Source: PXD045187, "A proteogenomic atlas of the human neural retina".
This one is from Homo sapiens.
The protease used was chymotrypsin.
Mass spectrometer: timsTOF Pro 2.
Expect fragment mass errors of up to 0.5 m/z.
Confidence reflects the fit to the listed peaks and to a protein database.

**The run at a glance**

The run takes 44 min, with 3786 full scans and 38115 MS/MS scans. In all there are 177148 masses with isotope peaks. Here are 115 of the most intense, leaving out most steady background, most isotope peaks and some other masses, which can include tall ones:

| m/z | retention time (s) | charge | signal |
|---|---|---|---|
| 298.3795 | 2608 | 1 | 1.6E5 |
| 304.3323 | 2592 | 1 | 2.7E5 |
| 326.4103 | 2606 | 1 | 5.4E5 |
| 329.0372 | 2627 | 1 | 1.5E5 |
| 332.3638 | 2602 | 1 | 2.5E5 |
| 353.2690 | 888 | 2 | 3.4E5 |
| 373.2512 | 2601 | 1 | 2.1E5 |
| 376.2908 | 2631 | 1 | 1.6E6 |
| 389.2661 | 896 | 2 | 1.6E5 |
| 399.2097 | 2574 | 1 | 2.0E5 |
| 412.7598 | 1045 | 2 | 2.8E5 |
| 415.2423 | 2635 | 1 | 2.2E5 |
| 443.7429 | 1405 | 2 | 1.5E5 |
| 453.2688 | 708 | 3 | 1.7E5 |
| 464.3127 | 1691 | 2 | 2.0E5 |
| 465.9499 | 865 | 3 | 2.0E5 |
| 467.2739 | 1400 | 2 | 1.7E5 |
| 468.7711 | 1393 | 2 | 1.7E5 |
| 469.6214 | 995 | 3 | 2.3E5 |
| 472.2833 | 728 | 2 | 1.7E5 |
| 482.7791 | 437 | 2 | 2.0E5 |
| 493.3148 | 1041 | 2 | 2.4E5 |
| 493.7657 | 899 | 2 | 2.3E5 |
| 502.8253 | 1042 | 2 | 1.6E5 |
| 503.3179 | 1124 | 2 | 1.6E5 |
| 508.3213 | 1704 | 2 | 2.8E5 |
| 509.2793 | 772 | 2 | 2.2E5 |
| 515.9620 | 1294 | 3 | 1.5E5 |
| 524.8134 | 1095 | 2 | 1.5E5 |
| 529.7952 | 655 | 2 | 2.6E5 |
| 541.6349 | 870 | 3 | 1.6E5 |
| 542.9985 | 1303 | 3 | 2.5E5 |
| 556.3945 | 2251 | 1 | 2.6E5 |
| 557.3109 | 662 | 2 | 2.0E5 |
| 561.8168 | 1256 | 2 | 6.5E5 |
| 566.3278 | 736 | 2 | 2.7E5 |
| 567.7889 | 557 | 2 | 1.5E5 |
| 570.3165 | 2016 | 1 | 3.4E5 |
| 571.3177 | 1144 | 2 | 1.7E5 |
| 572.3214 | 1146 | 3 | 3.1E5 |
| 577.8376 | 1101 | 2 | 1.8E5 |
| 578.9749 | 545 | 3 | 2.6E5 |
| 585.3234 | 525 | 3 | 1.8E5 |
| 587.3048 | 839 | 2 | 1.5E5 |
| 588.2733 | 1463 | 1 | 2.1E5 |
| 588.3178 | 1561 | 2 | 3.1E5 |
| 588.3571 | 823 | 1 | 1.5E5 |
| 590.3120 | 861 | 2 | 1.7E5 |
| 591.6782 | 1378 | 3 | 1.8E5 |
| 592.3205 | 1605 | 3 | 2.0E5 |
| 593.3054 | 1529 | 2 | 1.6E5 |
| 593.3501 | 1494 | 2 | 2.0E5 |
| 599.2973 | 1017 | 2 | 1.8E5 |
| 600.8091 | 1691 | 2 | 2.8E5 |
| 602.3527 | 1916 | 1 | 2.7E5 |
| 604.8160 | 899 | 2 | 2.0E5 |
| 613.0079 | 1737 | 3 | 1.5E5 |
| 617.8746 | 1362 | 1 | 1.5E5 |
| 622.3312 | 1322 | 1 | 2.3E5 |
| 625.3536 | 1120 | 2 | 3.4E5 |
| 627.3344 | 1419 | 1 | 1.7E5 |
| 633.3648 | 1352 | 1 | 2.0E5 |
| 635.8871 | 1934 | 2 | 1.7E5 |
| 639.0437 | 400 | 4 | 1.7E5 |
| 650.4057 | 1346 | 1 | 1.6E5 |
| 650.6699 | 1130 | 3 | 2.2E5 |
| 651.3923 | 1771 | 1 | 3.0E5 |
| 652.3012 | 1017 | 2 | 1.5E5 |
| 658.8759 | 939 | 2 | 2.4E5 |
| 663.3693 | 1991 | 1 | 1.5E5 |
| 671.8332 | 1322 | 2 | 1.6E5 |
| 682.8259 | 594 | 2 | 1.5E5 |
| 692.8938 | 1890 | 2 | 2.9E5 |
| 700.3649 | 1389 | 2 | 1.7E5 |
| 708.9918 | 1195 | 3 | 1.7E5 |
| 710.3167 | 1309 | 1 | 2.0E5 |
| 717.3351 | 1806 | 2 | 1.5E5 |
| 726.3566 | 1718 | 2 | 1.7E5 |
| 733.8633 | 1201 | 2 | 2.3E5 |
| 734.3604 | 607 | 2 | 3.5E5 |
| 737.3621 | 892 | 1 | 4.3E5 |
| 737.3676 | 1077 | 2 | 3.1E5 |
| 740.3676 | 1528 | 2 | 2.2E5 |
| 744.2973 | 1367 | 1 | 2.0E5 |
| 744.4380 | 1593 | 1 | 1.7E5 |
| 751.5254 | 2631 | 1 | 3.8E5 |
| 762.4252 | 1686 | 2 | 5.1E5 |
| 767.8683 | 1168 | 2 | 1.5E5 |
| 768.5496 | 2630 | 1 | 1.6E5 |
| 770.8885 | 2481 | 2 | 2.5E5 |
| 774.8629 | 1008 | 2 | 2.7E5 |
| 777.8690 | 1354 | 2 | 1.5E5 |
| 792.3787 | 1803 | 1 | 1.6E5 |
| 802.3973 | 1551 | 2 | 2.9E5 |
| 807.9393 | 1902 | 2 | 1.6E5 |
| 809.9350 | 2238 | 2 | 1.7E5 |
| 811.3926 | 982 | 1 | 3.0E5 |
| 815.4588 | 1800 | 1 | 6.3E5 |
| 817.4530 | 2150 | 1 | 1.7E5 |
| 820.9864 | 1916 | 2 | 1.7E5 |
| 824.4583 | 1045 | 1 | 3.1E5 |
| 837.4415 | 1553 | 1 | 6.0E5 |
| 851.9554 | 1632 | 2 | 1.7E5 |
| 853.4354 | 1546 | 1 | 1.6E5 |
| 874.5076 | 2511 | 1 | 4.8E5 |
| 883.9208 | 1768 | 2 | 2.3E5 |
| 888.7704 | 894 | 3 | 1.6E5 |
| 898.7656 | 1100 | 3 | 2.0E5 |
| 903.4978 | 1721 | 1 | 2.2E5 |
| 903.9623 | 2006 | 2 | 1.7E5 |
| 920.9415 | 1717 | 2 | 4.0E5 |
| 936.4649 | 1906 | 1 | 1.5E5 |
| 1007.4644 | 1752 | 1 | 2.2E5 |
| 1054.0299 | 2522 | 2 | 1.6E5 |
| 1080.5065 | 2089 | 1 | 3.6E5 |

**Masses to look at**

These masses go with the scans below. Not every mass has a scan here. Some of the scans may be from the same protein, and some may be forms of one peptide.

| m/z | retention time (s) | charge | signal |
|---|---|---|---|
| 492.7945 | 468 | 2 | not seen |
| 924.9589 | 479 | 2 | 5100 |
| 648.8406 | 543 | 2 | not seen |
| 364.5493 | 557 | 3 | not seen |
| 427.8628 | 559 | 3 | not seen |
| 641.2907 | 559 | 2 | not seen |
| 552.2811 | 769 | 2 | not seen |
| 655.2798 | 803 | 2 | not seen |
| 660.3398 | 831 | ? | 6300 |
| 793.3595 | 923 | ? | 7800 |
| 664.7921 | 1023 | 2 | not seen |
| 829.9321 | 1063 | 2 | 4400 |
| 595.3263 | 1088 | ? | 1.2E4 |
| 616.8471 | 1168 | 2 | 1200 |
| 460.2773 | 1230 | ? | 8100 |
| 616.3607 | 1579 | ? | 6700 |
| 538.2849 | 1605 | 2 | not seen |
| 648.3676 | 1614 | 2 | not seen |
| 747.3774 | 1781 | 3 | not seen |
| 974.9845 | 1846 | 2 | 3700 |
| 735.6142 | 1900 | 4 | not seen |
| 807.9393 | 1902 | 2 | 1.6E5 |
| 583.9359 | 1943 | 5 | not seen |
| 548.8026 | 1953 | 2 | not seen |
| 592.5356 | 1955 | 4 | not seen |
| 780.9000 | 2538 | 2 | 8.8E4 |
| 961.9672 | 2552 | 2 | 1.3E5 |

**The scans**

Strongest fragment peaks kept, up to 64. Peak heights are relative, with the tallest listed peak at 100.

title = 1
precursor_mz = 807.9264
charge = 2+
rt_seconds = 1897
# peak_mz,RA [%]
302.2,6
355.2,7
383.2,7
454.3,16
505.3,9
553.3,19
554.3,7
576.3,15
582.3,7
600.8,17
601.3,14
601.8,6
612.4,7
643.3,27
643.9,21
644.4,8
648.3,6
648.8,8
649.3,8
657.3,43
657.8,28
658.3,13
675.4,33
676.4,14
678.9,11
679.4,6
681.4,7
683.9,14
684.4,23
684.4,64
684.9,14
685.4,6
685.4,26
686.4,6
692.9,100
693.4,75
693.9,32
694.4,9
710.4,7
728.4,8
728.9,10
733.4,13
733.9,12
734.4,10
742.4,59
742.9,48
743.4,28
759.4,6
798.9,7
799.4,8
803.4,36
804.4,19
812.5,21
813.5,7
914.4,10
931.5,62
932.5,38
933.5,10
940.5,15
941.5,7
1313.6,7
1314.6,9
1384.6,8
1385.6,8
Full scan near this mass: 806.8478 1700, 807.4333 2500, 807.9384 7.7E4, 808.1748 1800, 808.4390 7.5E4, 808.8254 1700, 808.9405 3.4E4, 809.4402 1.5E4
ID: GDFGKAVQQPDGLAVL - almost certain
Fragment assignments:
y(3) +AVL	302.2
y(7)	684.4
y(8) +Q	812.5
y(9) +Q	940.5
b(5)	505.3
b(6) +A	576.3
b(7) +V	675.4
b(8) +Q	803.4
b(9) +Q	931.5
b(12)++ +PDG	600.8
b(13) +L	1313.6
b(14) +A	1384.6
b(14)++	692.9
b(15)++ +V	742.4
y(5)-H2O	454.3
b(9)-NH3	914.4
b(7)-H2O or b(13)++	657.3
prec-H2O++	798.9
b(7) M+1	676.4
b(8) M+1	804.4
y(8) M+1	813.5
b(9) M+1	932.5
y(9) M+1	941.5
b(14) M+1	1385.6

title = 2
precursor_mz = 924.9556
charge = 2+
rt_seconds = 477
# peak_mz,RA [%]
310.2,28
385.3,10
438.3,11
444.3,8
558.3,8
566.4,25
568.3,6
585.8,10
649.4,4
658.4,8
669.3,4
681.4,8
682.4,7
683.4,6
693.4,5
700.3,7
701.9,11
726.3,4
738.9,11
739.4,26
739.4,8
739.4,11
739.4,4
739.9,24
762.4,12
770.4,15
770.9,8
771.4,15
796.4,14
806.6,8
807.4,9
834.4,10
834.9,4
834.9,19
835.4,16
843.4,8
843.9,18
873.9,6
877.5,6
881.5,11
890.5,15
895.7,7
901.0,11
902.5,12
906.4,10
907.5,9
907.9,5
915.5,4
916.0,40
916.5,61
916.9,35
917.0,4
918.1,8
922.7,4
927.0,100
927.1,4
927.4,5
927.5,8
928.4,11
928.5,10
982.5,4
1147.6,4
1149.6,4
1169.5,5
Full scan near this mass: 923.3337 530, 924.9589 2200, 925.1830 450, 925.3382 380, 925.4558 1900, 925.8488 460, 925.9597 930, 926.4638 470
ID: GSLDGQGSEHTVDKKKY - almost certain
Fragment assignments:
y(2) +KY	310.2
y(3) +K	438.3
y(4) +K	566.4
y(5) +D	681.4
y(7) +TV	881.5
y(9) +EH	1147.6
y(13)++	738.9
y(14)++ +D	796.4
b(6)	558.3
b(15)++	770.4
b(16)++ +K	834.4
prec-H2O++	916.0

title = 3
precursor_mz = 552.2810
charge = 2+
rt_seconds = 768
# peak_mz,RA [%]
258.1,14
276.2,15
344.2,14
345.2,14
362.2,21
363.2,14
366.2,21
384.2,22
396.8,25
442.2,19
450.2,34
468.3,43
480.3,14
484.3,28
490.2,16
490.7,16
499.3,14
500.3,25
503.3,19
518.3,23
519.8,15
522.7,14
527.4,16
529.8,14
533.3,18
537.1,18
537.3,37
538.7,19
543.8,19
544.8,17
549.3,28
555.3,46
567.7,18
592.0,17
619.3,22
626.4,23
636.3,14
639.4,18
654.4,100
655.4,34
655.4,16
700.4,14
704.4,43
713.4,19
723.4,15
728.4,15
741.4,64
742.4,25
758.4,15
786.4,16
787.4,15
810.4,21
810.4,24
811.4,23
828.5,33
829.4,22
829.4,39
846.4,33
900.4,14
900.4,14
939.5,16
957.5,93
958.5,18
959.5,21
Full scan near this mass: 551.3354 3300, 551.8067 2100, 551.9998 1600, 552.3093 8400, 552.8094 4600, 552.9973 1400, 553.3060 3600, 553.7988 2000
ID: KEPISVSSEQ - almost certain
Fragment assignments:
y(2) +EQ	276.2
y(3) +S	363.2
y(4) +S	450.2
y(5) +V	549.3
y(6) +S	636.3
y(8) +PI	846.4
b(2) +KE	258.1
b(4) +PI	468.3
b(5) +S	555.3
b(6) +V	654.4
b(7) +S	741.4
b(8) +S	828.5
b(9) +E	957.5
y(6)-NH3	619.3
y(8)-NH3	829.4
b(5)-H2O	537.3
b(7)-H2O	723.4
b(8)-H2O	810.4
b(9)-H2O	939.5
b(6) M+1	655.4
b(7) M+1	742.4

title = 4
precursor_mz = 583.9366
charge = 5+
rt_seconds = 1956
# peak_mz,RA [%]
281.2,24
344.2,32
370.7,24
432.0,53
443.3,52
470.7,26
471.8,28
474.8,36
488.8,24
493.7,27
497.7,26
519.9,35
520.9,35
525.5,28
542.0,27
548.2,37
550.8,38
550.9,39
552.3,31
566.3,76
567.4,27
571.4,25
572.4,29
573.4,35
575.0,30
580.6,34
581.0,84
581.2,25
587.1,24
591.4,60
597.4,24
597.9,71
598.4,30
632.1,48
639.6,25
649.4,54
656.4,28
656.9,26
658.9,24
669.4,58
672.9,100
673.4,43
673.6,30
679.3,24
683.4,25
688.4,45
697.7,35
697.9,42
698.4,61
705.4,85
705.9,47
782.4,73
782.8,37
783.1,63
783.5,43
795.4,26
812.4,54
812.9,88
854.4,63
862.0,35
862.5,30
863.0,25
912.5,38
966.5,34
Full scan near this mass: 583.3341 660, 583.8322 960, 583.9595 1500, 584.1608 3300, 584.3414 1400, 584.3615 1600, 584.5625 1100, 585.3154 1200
ID: KVGSAKPGLQKVVDVLDSIKTKGKSADF - highly likely
Fragment assignments:
y(2) +DF	281.2
y(15)++	812.4
y(16)++ +V	862.0
b(5)	443.3
b(6) +K	571.4
b(10)	966.5
b(12)++ +KV	597.4
prec-H2O^5	580.6

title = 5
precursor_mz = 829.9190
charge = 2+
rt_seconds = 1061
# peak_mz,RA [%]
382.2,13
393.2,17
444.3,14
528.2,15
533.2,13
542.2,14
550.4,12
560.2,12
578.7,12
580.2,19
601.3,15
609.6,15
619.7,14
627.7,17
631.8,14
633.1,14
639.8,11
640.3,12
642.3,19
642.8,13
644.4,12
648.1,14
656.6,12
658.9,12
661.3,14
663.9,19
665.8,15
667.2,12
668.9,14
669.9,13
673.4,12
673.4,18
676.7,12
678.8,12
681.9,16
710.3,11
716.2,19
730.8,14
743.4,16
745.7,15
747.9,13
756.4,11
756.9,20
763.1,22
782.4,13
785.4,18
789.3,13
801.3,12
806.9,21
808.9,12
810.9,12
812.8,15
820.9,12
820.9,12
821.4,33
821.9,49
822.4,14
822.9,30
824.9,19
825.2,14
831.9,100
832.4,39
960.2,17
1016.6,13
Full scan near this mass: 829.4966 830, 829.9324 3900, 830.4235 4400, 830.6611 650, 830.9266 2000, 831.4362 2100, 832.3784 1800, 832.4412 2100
ID: DSIKTKGKSADFTNF - highly likely
Fragment assignments:
y(7)	801.3
b(4)	444.3
b(6) +TK	673.4
b(10)	1016.6
y(4) or b(5)-NH3	528.2
prec-H2O++	820.9

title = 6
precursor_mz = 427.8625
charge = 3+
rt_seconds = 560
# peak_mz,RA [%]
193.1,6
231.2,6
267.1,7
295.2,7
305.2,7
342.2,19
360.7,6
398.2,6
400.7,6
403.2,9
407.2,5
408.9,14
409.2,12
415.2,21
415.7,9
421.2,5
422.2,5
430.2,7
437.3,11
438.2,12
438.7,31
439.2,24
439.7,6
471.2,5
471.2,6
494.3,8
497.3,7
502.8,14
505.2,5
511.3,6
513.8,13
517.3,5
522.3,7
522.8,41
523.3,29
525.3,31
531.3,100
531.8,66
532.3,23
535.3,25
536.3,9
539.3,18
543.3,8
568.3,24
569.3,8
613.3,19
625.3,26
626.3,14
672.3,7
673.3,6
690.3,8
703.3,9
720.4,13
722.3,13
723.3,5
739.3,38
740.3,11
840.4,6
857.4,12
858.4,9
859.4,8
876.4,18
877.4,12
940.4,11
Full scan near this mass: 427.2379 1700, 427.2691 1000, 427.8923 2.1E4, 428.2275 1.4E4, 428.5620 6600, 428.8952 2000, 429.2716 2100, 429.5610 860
ID: GYGKHNGPEHW - almost certain
Fragment assignments:
y(2) +HW	342.2
y(3) +E	471.2
y(4) +P	568.3
y(5) +G	625.3
y(6) +N	739.3
y(7) +H	876.4
y(7)++	438.7
y(8)++ +K	502.8
y(9)++ +G	531.3
y(10)+++ +Y	408.9
b(5)	543.3
b(9)	940.4
b(10)++ +H	539.3
y(6)-NH3	722.3
y(9)-H2O++	522.3
b(5)-H2O	525.3
a(2)	193.1
y(4) M+1	569.3
y(6)-NH3 M+1	723.3
y(6) M+1	740.3
y(7) M+1	877.4

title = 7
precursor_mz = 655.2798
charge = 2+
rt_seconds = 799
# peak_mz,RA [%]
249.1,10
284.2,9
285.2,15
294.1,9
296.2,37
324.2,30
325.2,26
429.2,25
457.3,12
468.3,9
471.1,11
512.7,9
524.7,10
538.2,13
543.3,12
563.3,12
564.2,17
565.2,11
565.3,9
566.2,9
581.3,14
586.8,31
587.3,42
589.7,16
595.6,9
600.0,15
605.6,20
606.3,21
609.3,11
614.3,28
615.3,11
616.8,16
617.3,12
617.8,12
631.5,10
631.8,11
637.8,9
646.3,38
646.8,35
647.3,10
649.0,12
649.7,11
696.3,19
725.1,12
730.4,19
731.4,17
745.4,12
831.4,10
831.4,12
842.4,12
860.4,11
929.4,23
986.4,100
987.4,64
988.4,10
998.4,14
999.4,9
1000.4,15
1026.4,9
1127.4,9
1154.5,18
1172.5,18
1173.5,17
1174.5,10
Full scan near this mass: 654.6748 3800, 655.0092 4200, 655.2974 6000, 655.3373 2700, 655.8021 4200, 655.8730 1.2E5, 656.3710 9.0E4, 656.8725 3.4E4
ID: HWGSLDGQGSEH - almost certain
Fragment assignments:
y(2) +EH	285.2
y(4) +GS	429.2
y(6) +GQ	614.3
y(8) +LD	842.4
y(9) +S	929.4
y(10) +G	986.4
y(11) +W	1172.5
y(11)++	586.8
b(2) +HW	324.2
b(4) +GS	468.3
b(5) +L	581.3
b(6) +D	696.3
b(11)	1154.5
b(5)-H2O	563.3
a(2)	296.2
prec-H2O++	646.3
y(6) M+1	615.3
y(10) M+1	987.4
y(11) M+1	1173.5

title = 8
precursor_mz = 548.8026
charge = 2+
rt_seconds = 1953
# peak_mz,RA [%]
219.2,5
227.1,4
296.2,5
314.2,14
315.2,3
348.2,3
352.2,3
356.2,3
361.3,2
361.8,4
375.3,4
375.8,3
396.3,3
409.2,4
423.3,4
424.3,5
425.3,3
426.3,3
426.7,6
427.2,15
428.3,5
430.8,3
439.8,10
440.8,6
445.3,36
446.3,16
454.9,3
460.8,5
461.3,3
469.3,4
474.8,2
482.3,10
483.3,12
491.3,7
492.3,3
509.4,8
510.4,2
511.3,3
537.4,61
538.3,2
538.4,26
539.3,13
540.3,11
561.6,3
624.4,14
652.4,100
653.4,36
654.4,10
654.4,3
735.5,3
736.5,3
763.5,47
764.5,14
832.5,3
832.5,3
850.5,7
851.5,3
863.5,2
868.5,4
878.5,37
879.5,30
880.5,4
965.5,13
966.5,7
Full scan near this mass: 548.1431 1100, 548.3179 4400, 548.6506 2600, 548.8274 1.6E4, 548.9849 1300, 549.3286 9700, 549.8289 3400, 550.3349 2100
ID: DPRGLLPESL - almost certain
Fragment assignments:
y(2) +SL	219.2
y(3) +E	348.2
y(4) +P	445.3
y(9)++	491.3
b(4)	426.3
b(6) +LL	652.4
b(8) +PE	878.5
b(8)++	439.8
b(9) +S	965.5
b(9)++	483.3
y(4)-H2O	427.2
y(9)-H2O++	482.3
b(3)-NH3	352.2
b(4)-NH3	409.2
a(5)	511.3
a(6)	624.4
a(8)	850.5
b(6) M+1	653.4
b(9) M+1	966.5

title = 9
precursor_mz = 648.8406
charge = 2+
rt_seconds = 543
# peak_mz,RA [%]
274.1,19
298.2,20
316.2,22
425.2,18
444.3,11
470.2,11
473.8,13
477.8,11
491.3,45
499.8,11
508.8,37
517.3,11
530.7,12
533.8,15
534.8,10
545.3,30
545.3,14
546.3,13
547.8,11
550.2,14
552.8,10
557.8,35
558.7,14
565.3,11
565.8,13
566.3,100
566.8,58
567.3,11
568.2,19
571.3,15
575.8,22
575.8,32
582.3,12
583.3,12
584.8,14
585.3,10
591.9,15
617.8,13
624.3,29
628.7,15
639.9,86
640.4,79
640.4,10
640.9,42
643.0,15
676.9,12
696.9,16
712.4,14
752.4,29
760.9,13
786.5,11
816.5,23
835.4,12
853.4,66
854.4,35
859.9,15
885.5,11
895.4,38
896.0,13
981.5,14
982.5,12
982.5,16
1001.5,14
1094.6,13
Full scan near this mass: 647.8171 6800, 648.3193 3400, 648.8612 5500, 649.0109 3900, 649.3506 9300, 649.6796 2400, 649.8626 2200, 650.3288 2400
ID: DSIKTKGKSADF - almost certain
Fragment assignments:
y(5)	567.3
y(6) +G	624.3
y(7) +K	752.4
y(8) +T	853.4
y(9) +K	981.5
y(9)++	491.3
y(10) +I	1094.6
y(10)++	547.8
b(3) +DSI	316.2
b(4) +K	444.3
b(5) +T	545.3
b(10)++	508.8
b(11)++ +D	566.3
y(5)-NH3	550.2
y(8)-H2O	835.4
b(3)-H2O	298.2
b(7)-H2O	712.4
a(5)	517.3
prec-H2O++	639.9
y(8) M+1	854.4

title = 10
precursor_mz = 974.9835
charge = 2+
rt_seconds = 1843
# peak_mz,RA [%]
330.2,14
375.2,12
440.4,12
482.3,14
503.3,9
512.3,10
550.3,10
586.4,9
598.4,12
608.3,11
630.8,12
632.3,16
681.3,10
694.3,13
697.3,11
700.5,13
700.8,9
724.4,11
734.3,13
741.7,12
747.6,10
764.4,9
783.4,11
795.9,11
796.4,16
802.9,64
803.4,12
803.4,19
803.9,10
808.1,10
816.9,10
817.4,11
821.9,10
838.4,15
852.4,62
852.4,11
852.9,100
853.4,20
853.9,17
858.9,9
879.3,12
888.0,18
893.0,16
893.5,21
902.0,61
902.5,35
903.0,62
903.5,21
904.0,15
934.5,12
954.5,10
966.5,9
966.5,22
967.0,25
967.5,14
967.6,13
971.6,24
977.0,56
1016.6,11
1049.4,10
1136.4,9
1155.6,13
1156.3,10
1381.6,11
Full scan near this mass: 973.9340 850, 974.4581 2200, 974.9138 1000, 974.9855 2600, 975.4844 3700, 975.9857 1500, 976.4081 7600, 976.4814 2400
ID: AFVTFDDHDTVDKIVVQ - more likely than not
Fragment assignments:
y(5)	586.4
y(9)	1016.6
b(6)	681.3
b(7) +D	796.4
b(14)++	802.9
b(15)++ +V	852.4
y(4)-H2O	440.4
y(7)-NH3	783.4
b(16)++ or y(8)	902.0

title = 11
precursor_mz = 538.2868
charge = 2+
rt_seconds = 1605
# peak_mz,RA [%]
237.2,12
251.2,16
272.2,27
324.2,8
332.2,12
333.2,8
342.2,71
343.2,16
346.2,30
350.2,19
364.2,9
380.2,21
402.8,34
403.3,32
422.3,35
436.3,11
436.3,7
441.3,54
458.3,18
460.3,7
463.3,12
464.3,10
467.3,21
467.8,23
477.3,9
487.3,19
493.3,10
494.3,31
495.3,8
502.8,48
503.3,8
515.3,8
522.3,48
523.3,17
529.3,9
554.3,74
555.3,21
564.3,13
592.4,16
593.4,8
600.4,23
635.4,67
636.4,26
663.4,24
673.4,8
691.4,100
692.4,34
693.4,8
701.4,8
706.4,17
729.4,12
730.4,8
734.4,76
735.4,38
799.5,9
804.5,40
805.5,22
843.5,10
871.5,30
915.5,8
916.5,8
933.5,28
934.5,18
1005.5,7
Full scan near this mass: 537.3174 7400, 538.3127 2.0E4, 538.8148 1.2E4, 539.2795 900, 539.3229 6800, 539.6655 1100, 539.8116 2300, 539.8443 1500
ID: AAELHLVHW - almost certain
Fragment assignments:
y(2) +HW	342.2
y(3) +V	441.3
y(4) +L	554.3
y(5) +H	691.4
y(5)++	346.2
y(6) +L	804.5
y(6)++	402.8
y(7) +E	933.5
y(7)++	467.3
y(8)++ +A	502.8
b(3) +AAE	272.2
b(5) +LH	522.3
b(6) +L	635.4
b(7) +V	734.4
b(8) +H	871.5
b(8)++	436.3
y(2)-H2O	324.2
y(5)-H2O	673.4
y(7)-H2O	915.5
a(7)	706.4
a(8)	843.5
prec-H2O++	529.3
b(5) M+1	523.3
y(4) M+1	555.3
b(6) M+1	636.4
y(5) M+1	692.4
b(7) M+1	735.4
y(6) M+1	805.5
y(7) M+1	934.5

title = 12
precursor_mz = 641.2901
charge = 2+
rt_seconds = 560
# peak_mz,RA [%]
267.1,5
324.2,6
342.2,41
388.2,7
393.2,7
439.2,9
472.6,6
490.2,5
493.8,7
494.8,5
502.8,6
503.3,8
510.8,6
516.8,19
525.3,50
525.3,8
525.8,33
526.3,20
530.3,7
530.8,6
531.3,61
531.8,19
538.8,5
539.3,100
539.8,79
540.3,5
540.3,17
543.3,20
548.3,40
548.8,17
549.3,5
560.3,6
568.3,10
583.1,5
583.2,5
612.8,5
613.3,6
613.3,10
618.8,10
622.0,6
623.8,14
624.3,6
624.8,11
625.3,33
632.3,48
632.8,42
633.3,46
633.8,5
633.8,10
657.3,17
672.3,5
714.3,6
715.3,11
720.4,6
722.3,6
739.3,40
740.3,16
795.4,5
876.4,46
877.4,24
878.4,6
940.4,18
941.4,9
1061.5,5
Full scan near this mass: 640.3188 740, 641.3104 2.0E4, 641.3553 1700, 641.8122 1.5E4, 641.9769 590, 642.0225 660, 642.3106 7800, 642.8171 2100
The same neutral mass as scan 6, at another charge and at about the same time. Shared peaks include scan 6's b(10)++, y(2), y(4), y(5), y(6), y(7), y(8)++ and y(9)++.
ID: GYGKHNGPEHW - almost certain
Fragment assignments:
y(2) +HW	342.2
y(4) +PE	568.3
y(5) +G	625.3
y(6) +N	739.3
y(7) +H	876.4
y(8)++ +K	502.8
y(9) +G	1061.5
y(9)++	531.3
y(10)++ +Y	612.8
b(5)	543.3
b(6) +N	657.3
b(7) +G	714.3
b(9) +PE	940.4
b(10)++ +H	539.3
y(2)-H2O	324.2
y(6)-NH3	722.3
b(4)-H2O	388.2
b(5)-H2O	525.3
prec-H2O++	632.3
y(6) M+1	740.3
y(7) M+1	877.4
b(9) M+1	941.4

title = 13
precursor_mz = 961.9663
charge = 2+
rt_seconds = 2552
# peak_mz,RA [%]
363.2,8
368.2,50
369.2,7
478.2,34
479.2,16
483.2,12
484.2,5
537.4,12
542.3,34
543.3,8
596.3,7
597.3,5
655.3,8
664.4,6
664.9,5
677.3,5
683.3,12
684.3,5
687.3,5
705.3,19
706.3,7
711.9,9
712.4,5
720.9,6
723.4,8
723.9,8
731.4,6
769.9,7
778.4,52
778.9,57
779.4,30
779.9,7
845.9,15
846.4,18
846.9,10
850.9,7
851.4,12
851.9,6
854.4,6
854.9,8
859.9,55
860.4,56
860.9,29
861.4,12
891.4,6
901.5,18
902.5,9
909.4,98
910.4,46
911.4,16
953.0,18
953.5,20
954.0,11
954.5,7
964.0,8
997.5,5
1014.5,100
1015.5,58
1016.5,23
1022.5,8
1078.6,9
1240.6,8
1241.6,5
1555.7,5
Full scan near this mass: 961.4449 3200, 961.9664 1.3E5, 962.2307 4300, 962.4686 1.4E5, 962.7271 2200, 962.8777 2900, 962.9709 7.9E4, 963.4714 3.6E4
ID: TNFDPRGLLPESLDYW - almost certain
Fragment assignments:
y(2) +YW	368.2
y(3) +D	483.2
y(4) +L	596.3
y(5) +S	683.3
y(7) +PE	909.4
y(8) +L	1022.5
y(12)++	723.4
y(14)++ +FD	854.4
b(3) +TNF	363.2
b(4) +D	478.2
b(6) +PR	731.4
b(8) +GL	901.5
b(9) +L	1014.5
b(11) +PE	1240.6
b(12)++ +S	664.4
b(13)++ +L	720.9
b(14) +D	1555.7
b(14)++	778.4
b(15)++ +Y	859.9
y(7)-H2O	891.4
b(9)-NH3	997.5
prec-H2O++	953.0
y(2) M+1	369.2
y(5) M+1	684.3
b(8) M+1	902.5
y(7) M+1	910.4
b(9) M+1	1015.5
b(11) M+1	1241.6

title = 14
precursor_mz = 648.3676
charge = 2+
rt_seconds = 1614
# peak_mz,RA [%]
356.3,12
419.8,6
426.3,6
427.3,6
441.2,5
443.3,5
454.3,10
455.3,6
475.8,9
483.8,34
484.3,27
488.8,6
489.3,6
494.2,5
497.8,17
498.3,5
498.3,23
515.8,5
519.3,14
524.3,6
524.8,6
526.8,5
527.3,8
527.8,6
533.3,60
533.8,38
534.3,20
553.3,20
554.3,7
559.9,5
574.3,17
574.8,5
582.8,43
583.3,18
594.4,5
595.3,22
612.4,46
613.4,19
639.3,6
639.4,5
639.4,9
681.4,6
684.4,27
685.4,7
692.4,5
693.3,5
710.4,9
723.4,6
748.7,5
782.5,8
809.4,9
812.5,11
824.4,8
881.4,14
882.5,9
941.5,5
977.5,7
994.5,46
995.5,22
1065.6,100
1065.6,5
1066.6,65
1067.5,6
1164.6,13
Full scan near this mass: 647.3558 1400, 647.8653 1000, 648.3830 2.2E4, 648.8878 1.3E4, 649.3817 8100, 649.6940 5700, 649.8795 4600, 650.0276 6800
Relative to scan 1, this peptide measures about 319.12 Da lighter. Shared peaks include that scan's y(7) and y(8). Shifted by that mass: scan 1's b(7) to 356.3 (b(4) here), b(8) to 484.3 (b(5) here), b(9) to 612.4 (b(6) here), b(13) to 994.5 (b(10) here), b(14) to 1065.6 (b(11) here).
ID: GKAVQQPDGLAVL - almost certain
Fragment assignments:
y(7)	684.4
y(8) +Q	812.5
b(4)	356.3
b(5) +Q	484.3
b(6) +Q	612.4
b(8) +PD	824.4
b(9) +G	881.4
b(10) +L	994.5
b(10)++	497.8
b(11) +A	1065.6
b(11)++	533.3
b(12) +V	1164.6
b(12)++	582.8
y(5)-H2O	454.3
b(6)-H2O	594.4
b(6)-NH3	595.3
b(7)-NH3	692.4
b(10)-NH3	977.5
a(7)	681.4
prec-H2O++	639.4
b(6) M+1	613.4
y(7) M+1	685.4
b(9) M+1	882.5
b(10) M+1	995.5

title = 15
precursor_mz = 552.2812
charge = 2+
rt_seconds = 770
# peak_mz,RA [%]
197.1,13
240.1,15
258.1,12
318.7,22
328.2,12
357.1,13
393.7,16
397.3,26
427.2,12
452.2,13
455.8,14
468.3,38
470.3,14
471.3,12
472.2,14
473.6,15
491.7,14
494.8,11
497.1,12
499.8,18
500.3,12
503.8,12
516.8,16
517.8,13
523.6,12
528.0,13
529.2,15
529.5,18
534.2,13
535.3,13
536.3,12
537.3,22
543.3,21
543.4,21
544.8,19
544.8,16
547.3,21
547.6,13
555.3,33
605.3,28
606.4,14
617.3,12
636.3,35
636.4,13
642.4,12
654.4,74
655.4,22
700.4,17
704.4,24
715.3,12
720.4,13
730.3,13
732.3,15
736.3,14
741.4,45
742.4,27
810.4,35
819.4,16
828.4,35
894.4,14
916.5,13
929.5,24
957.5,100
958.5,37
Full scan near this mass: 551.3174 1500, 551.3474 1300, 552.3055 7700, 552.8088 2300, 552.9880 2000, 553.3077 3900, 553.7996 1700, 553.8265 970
Same precursor as scan 3 and at about the same time. Recurring here: that scan's b(2), b(4), b(5), b(6), b(7), b(8), b(9) and y(6).
ID: KEPISVSSEQ - almost certain
Fragment assignments:
y(6)	636.3
b(2) +KE	258.1
b(4) +PI	468.3
b(5) +S	555.3
b(6) +V	654.4
b(7) +S	741.4
b(8) +S	828.4
b(9) +E	957.5
y(7)-NH3	732.3
b(2)-H2O	240.1
b(5)-H2O	537.3
b(8)-H2O	810.4
prec-H2O++	543.3
b(6) M+1	655.4
b(7) M+1	742.4
b(9) M+1	958.5

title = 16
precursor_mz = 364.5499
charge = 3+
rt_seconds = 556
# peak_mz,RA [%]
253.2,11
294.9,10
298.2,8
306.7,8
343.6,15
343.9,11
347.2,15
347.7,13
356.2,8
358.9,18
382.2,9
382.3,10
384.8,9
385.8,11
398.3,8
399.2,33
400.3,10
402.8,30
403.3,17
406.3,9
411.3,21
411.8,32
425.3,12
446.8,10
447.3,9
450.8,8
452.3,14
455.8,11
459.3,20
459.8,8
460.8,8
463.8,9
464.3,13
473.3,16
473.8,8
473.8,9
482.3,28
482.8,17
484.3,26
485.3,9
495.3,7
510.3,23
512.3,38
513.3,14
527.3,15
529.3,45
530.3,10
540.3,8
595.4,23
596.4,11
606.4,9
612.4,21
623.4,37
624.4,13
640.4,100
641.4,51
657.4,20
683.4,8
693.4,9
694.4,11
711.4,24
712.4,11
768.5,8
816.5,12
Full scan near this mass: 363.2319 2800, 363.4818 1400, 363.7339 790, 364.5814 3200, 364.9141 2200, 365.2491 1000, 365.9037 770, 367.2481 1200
ID: KNRQIKASF - more likely than not / NRQIKASFK - less likely
Fragment assignments (top candidate):
y(2) +SF	253.2
y(4) +KA	452.3
y(6) +QI	693.4
y(6)++	347.2
y(7)++ +R	425.3
y(8)++ +N	482.3
b(3) +KNR	399.2
b(4) +Q	527.3
b(5) +I	640.4
b(6) +K	768.5
b(6)++	384.8
b(8)++ +AS	463.8
b(3)-NH3	382.3
b(3) M+1	400.3
b(5) M+1	641.4

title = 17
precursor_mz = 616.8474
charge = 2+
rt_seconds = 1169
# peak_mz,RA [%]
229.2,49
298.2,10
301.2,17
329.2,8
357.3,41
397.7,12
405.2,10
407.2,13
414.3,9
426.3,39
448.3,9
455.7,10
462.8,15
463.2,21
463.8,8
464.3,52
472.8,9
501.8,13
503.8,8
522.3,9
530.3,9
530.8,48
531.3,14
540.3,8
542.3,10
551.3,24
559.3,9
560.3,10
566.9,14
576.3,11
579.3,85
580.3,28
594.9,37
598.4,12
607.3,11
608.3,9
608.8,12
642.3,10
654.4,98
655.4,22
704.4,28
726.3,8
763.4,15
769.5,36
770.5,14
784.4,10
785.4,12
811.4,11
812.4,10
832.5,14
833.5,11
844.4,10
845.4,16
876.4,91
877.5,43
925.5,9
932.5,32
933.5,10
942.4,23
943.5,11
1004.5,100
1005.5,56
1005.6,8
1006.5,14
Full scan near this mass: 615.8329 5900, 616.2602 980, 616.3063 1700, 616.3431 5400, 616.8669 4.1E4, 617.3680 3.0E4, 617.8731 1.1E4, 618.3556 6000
ID: TAKYDPSLKPL - almost certain
Fragment assignments:
y(2) +PL	229.2
y(3) +K	357.3
y(6) +PSL	654.4
y(7) +D	769.5
y(8) +Y	932.5
y(9)++ +K	530.8
b(3) +TAK	301.2
b(4) +Y	464.3
b(5) +D	579.3
b(7) +PS	763.4
b(8) +L	876.4
b(9) +K	1004.5
a(5) or b(10)++	551.3
b(5) M+1	580.3
y(6) M+1	655.4
y(7) M+1	770.5
b(8) M+1	877.5
y(8) M+1	933.5
b(9) M+1	1005.5

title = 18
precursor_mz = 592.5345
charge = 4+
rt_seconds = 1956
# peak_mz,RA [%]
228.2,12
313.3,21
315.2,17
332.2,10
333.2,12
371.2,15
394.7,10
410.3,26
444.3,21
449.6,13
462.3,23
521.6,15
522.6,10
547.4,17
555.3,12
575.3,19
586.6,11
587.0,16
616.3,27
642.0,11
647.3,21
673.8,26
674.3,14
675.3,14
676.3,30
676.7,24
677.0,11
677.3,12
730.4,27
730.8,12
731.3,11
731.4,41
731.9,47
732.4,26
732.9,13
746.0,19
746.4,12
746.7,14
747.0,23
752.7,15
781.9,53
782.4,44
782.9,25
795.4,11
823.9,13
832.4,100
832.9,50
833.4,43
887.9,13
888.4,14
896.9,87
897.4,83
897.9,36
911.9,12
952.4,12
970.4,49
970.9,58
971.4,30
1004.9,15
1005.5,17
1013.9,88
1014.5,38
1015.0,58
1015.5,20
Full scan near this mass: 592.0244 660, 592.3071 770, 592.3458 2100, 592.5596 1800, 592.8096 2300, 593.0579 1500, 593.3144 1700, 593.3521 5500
ID: IGGLSFETTDDSLREHFEKW - almost certain
Fragment assignments:
y(2) +KW	333.2
y(3) +E	462.3
y(5) +HF	746.4
y(9)++	616.3
y(10)++ +D	673.8
y(11)++ +D	731.4
y(12)++ +T	781.9
y(13)++ +T	832.4
y(14)++ +E	896.9
y(15)++ +F	970.9
y(16)++ +S	1013.9
b(3) +IGG	228.2
b(6) +LSF	575.3
b(14)++	747.0
y(2)-H2O	315.2
b(5)-H2O	410.3
y(16)+++ or a(7)	676.3

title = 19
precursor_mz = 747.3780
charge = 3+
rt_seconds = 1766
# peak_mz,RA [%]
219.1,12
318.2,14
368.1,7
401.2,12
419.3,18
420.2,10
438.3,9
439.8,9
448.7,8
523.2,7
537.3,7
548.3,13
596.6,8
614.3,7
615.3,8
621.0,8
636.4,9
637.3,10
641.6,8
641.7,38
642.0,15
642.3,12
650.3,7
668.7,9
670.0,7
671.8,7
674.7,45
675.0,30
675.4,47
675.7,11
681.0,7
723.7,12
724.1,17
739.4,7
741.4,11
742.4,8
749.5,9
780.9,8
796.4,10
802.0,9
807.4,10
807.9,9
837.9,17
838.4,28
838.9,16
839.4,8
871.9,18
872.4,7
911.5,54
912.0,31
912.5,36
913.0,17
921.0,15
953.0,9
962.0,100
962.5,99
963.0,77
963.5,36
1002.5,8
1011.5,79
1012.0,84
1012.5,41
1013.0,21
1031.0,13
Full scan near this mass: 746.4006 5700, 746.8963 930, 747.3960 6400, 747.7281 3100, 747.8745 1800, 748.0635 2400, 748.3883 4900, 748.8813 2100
ID: AFVTFDDHDTVDKIVVQKY - about even / AFVTFDDHDSVDKIVIQKY - about even
Fragment assignments (top candidate):
y(3) +QKY	438.3
y(4) +V	537.3
y(5) +V	636.4
y(6) +I	749.5
y(14)++	837.9
y(15)++ +F	911.5
y(16)++ +T	962.0
y(16)+++	641.7
y(17)++ +V	1012.0
y(17)+++	674.7
b(2) +AF	219.1
b(3) +V	318.2
b(4) +T	419.3
b(7) +FDD	796.4
b(4)-H2O	401.2
b(5)-H2O	548.3
prec-H2O+++	741.4

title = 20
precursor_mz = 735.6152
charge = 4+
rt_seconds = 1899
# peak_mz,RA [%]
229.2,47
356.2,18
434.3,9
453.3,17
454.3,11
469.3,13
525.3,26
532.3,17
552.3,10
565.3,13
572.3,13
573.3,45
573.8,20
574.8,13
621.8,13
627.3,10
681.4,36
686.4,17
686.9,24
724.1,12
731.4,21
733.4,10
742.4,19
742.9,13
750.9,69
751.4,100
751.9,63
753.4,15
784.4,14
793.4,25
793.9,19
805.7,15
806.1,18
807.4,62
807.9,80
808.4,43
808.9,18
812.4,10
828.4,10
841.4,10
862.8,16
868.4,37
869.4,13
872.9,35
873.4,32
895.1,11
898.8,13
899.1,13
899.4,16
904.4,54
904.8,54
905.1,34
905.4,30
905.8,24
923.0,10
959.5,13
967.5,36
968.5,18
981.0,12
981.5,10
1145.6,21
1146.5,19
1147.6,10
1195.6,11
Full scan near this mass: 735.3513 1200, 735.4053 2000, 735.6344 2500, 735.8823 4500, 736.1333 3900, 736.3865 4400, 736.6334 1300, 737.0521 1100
ID: RKLNFNGEGEPEELMVDNWRPAQPL - almost certain
Fragment assignments:
y(2) +PL	229.2
y(5) +PAQ	525.3
y(6) +R	681.4
y(7)++ +W	434.3
y(8) +N	981.5
y(10) +VD	1195.6
b(8)	959.5
b(10) +GE	1145.6
b(10)++	573.3
b(11)++ +P	621.8
b(12)++ +E	686.4
b(13)++ +E	750.9
b(14)++ +L	807.4
b(15)++ +M	872.9
b(20)+++	806.1
b(23)+++ +PAQ	904.8
b(7)-H2O	812.4
prec-H2O++++	731.4
b(10) M+1	1146.5

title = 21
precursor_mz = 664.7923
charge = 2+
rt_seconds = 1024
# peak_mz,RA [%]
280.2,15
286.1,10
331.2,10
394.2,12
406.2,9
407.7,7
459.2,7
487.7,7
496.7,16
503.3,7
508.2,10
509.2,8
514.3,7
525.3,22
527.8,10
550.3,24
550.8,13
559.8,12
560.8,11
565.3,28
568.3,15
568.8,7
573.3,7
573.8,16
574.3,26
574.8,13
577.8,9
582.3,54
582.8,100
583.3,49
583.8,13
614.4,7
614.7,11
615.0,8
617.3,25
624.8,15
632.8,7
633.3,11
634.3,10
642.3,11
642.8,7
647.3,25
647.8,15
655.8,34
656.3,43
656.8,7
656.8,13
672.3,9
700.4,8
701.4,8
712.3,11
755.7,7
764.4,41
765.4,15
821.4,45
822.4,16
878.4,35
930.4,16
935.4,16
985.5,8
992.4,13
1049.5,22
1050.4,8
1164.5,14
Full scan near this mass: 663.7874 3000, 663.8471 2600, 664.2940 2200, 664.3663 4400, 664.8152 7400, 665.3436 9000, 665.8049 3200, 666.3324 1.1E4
ID: M(+15.99)GR(+28.03)GGNFGGGGGNF - highly likely
Fragment assignments:
y(2) +NF	280.2
y(4) +GG	394.2
y(6) +GG	508.2
y(7) +G	565.3
y(8) +F	712.3
b(5)	503.3
b(6) +N	617.3
b(7) +F	764.4
b(8) +G	821.4
b(9) +G	878.4
b(10) +G	935.4
b(11) +G	992.4
b(11)++	496.7
b(12) +G	1049.5
b(12)++	525.3
b(13)++ +N	582.3
prec-H2O++	655.8
b(7) M+1	765.4
b(8) M+1	822.4
b(12) M+1	1050.4

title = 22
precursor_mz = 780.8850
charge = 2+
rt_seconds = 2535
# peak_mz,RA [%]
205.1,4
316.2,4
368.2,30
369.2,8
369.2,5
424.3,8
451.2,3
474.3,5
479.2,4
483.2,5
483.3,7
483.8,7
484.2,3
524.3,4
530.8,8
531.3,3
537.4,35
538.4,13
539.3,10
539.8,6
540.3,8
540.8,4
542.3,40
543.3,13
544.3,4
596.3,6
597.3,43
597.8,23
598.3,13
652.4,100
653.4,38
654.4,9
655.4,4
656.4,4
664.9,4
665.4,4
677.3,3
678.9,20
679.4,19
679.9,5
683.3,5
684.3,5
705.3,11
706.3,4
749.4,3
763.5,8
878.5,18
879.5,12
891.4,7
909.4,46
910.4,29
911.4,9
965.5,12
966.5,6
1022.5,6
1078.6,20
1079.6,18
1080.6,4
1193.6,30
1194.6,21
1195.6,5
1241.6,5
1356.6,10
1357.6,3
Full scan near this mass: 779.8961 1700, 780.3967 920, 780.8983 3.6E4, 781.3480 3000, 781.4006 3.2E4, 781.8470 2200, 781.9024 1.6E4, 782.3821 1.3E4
Compared with scan 13, this peptide measures about 362.16 Da lighter. Shared peaks include scan 13's y(2), y(3), y(4), y(5), y(7) and y(8). Moved by the same mass, divided by the ion's charge: that scan's b(6) to 369.2 (b(3) here), b(8) to 539.3 (b(5) here), b(9) to 652.4 (b(6) here), b(11) to 878.5 (b(8) here), b(13)++ to 539.8 (b(10)++ here).
ID: DPRGLLPESLDYW - almost certain
Fragment assignments:
y(1) +W	205.1
y(2) +Y	368.2
y(3) +D	483.3
y(4) +L	596.3
y(5) +S	683.3
y(7) +PE	909.4
y(8) +L	1022.5
b(3) +DPR	369.2
b(5) +GL	539.3
b(6) +L	652.4
b(7) +P	749.4
b(8) +E	878.5
b(9) +S	965.5
b(10) +L	1078.6
b(10)++	539.8
b(11) +D	1193.6
b(11)++	597.3
b(12) +Y	1356.6
b(12)++	678.9
y(5)-H2O	665.4
y(7)-H2O	891.4
b(6) M+1	653.4
b(8) M+1	879.5
y(7) M+1	910.4
b(9) M+1	966.5
b(11) M+1	1194.6
b(12) M+1	1357.6

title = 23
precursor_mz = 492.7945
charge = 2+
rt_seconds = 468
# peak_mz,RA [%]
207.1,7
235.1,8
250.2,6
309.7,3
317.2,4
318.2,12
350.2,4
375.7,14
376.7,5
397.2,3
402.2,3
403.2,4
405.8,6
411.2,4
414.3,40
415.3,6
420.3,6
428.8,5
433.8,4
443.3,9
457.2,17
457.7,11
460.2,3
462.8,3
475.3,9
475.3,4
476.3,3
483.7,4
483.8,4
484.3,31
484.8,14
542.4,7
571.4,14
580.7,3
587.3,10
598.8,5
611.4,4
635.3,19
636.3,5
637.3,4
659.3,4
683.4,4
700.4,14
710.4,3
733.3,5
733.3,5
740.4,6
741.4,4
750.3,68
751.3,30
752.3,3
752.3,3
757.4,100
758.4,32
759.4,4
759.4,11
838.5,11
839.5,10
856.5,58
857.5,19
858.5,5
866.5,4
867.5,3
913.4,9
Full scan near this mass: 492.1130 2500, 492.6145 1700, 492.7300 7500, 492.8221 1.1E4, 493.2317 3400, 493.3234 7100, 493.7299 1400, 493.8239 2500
ID: KVGSAKPGLQ - almost certain
Fragment assignments:
y(3) +GLQ	317.2
y(4) +P	414.3
y(5) +K	542.4
y(7) +SA	700.4
y(8) +G	757.4
y(9) +V	856.5
y(9)++	428.8
b(5)	443.3
b(6) +K	571.4
b(9) +PGL	838.5
y(4)-NH3	397.2
y(7)-NH3	683.4
y(8)-NH3	740.4
prec-H2O++	483.8
y(8) M+1	758.4
y(9) M+1	857.5

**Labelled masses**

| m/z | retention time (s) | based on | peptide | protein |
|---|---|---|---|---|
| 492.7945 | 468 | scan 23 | KVGSAKPGLQ | CA2 |
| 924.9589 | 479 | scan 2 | GSLDGQGSEHTVDKKKY | CA2 |
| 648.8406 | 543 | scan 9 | DSIKTKGKSADF | CA2 |
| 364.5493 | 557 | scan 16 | KNRQIKASF (uncertain) | CA2, if the peptide is right |
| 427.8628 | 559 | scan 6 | GYGKHNGPEHW | CA2 |
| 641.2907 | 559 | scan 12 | GYGKHNGPEHW | CA2 |
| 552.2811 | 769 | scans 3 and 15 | KEPISVSSEQ | CA2 |
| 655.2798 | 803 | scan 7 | HWGSLDGQGSEH | CA2 |
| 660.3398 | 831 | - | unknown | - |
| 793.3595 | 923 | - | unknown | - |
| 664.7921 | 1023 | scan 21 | M(+15.99)GR(+28.03)GGNFGGGGGNF | HNRNPA3 |
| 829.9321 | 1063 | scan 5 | DSIKTKGKSADFTNF | CA2 |
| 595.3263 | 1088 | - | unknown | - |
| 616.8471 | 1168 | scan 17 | TAKYDPSLKPL | CA2 |
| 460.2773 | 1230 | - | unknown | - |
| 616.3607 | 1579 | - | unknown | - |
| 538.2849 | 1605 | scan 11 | AAELHLVHW | CA2 (or a close relative) |
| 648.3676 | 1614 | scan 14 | GKAVQQPDGLAVL | CA2 |
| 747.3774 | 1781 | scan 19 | AFVTFDDHDTVDKIVVQKY (uncertain) | HNRNPA3, if the peptide is right |
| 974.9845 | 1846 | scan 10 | AFVTFDDHDTVDKIVVQ (uncertain) | HNRNPA3, if the peptide is right |
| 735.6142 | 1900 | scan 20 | RKLNFNGEGEPEELMVDNWRPAQPL | CA2 |
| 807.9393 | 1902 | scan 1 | GDFGKAVQQPDGLAVL | CA2 |
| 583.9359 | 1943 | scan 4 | KVGSAKPGLQKVVDVLDSIKTKGKSADF | CA2 |
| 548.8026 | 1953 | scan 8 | DPRGLLPESL | CA2 |
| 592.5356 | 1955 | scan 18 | IGGLSFETTDDSLREHFEKW | HNRNPA3 |
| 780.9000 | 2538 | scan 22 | DPRGLLPESLDYW | CA2 |
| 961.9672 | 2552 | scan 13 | TNFDPRGLLPESLDYW | CA2 |

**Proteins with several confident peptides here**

- Scans 1, 2, 3, 4, 5, 6, 7, 8, 9, 11, 12, 13, 14, 15, 17, 20, 22 and 23: 16 peptides of Carbonic anhydrase 2 (CA2, P00918). These scans cover residues 6-16, 37-47, 96-123, 128-143, 148-191, 212-221 and 226-250 of its 260 residues. 1 of the peptides could also come from a close relative. Scan 16 may belong here too.
- Scans 18 and 21: 2 peptides of Heterogeneous nuclear ribonucleoprotein A3 (HNRNPA3, P51991). These scans cover residues 39-58 and 224-237 of its 378 residues. Scans 10 and 19 may belong here too.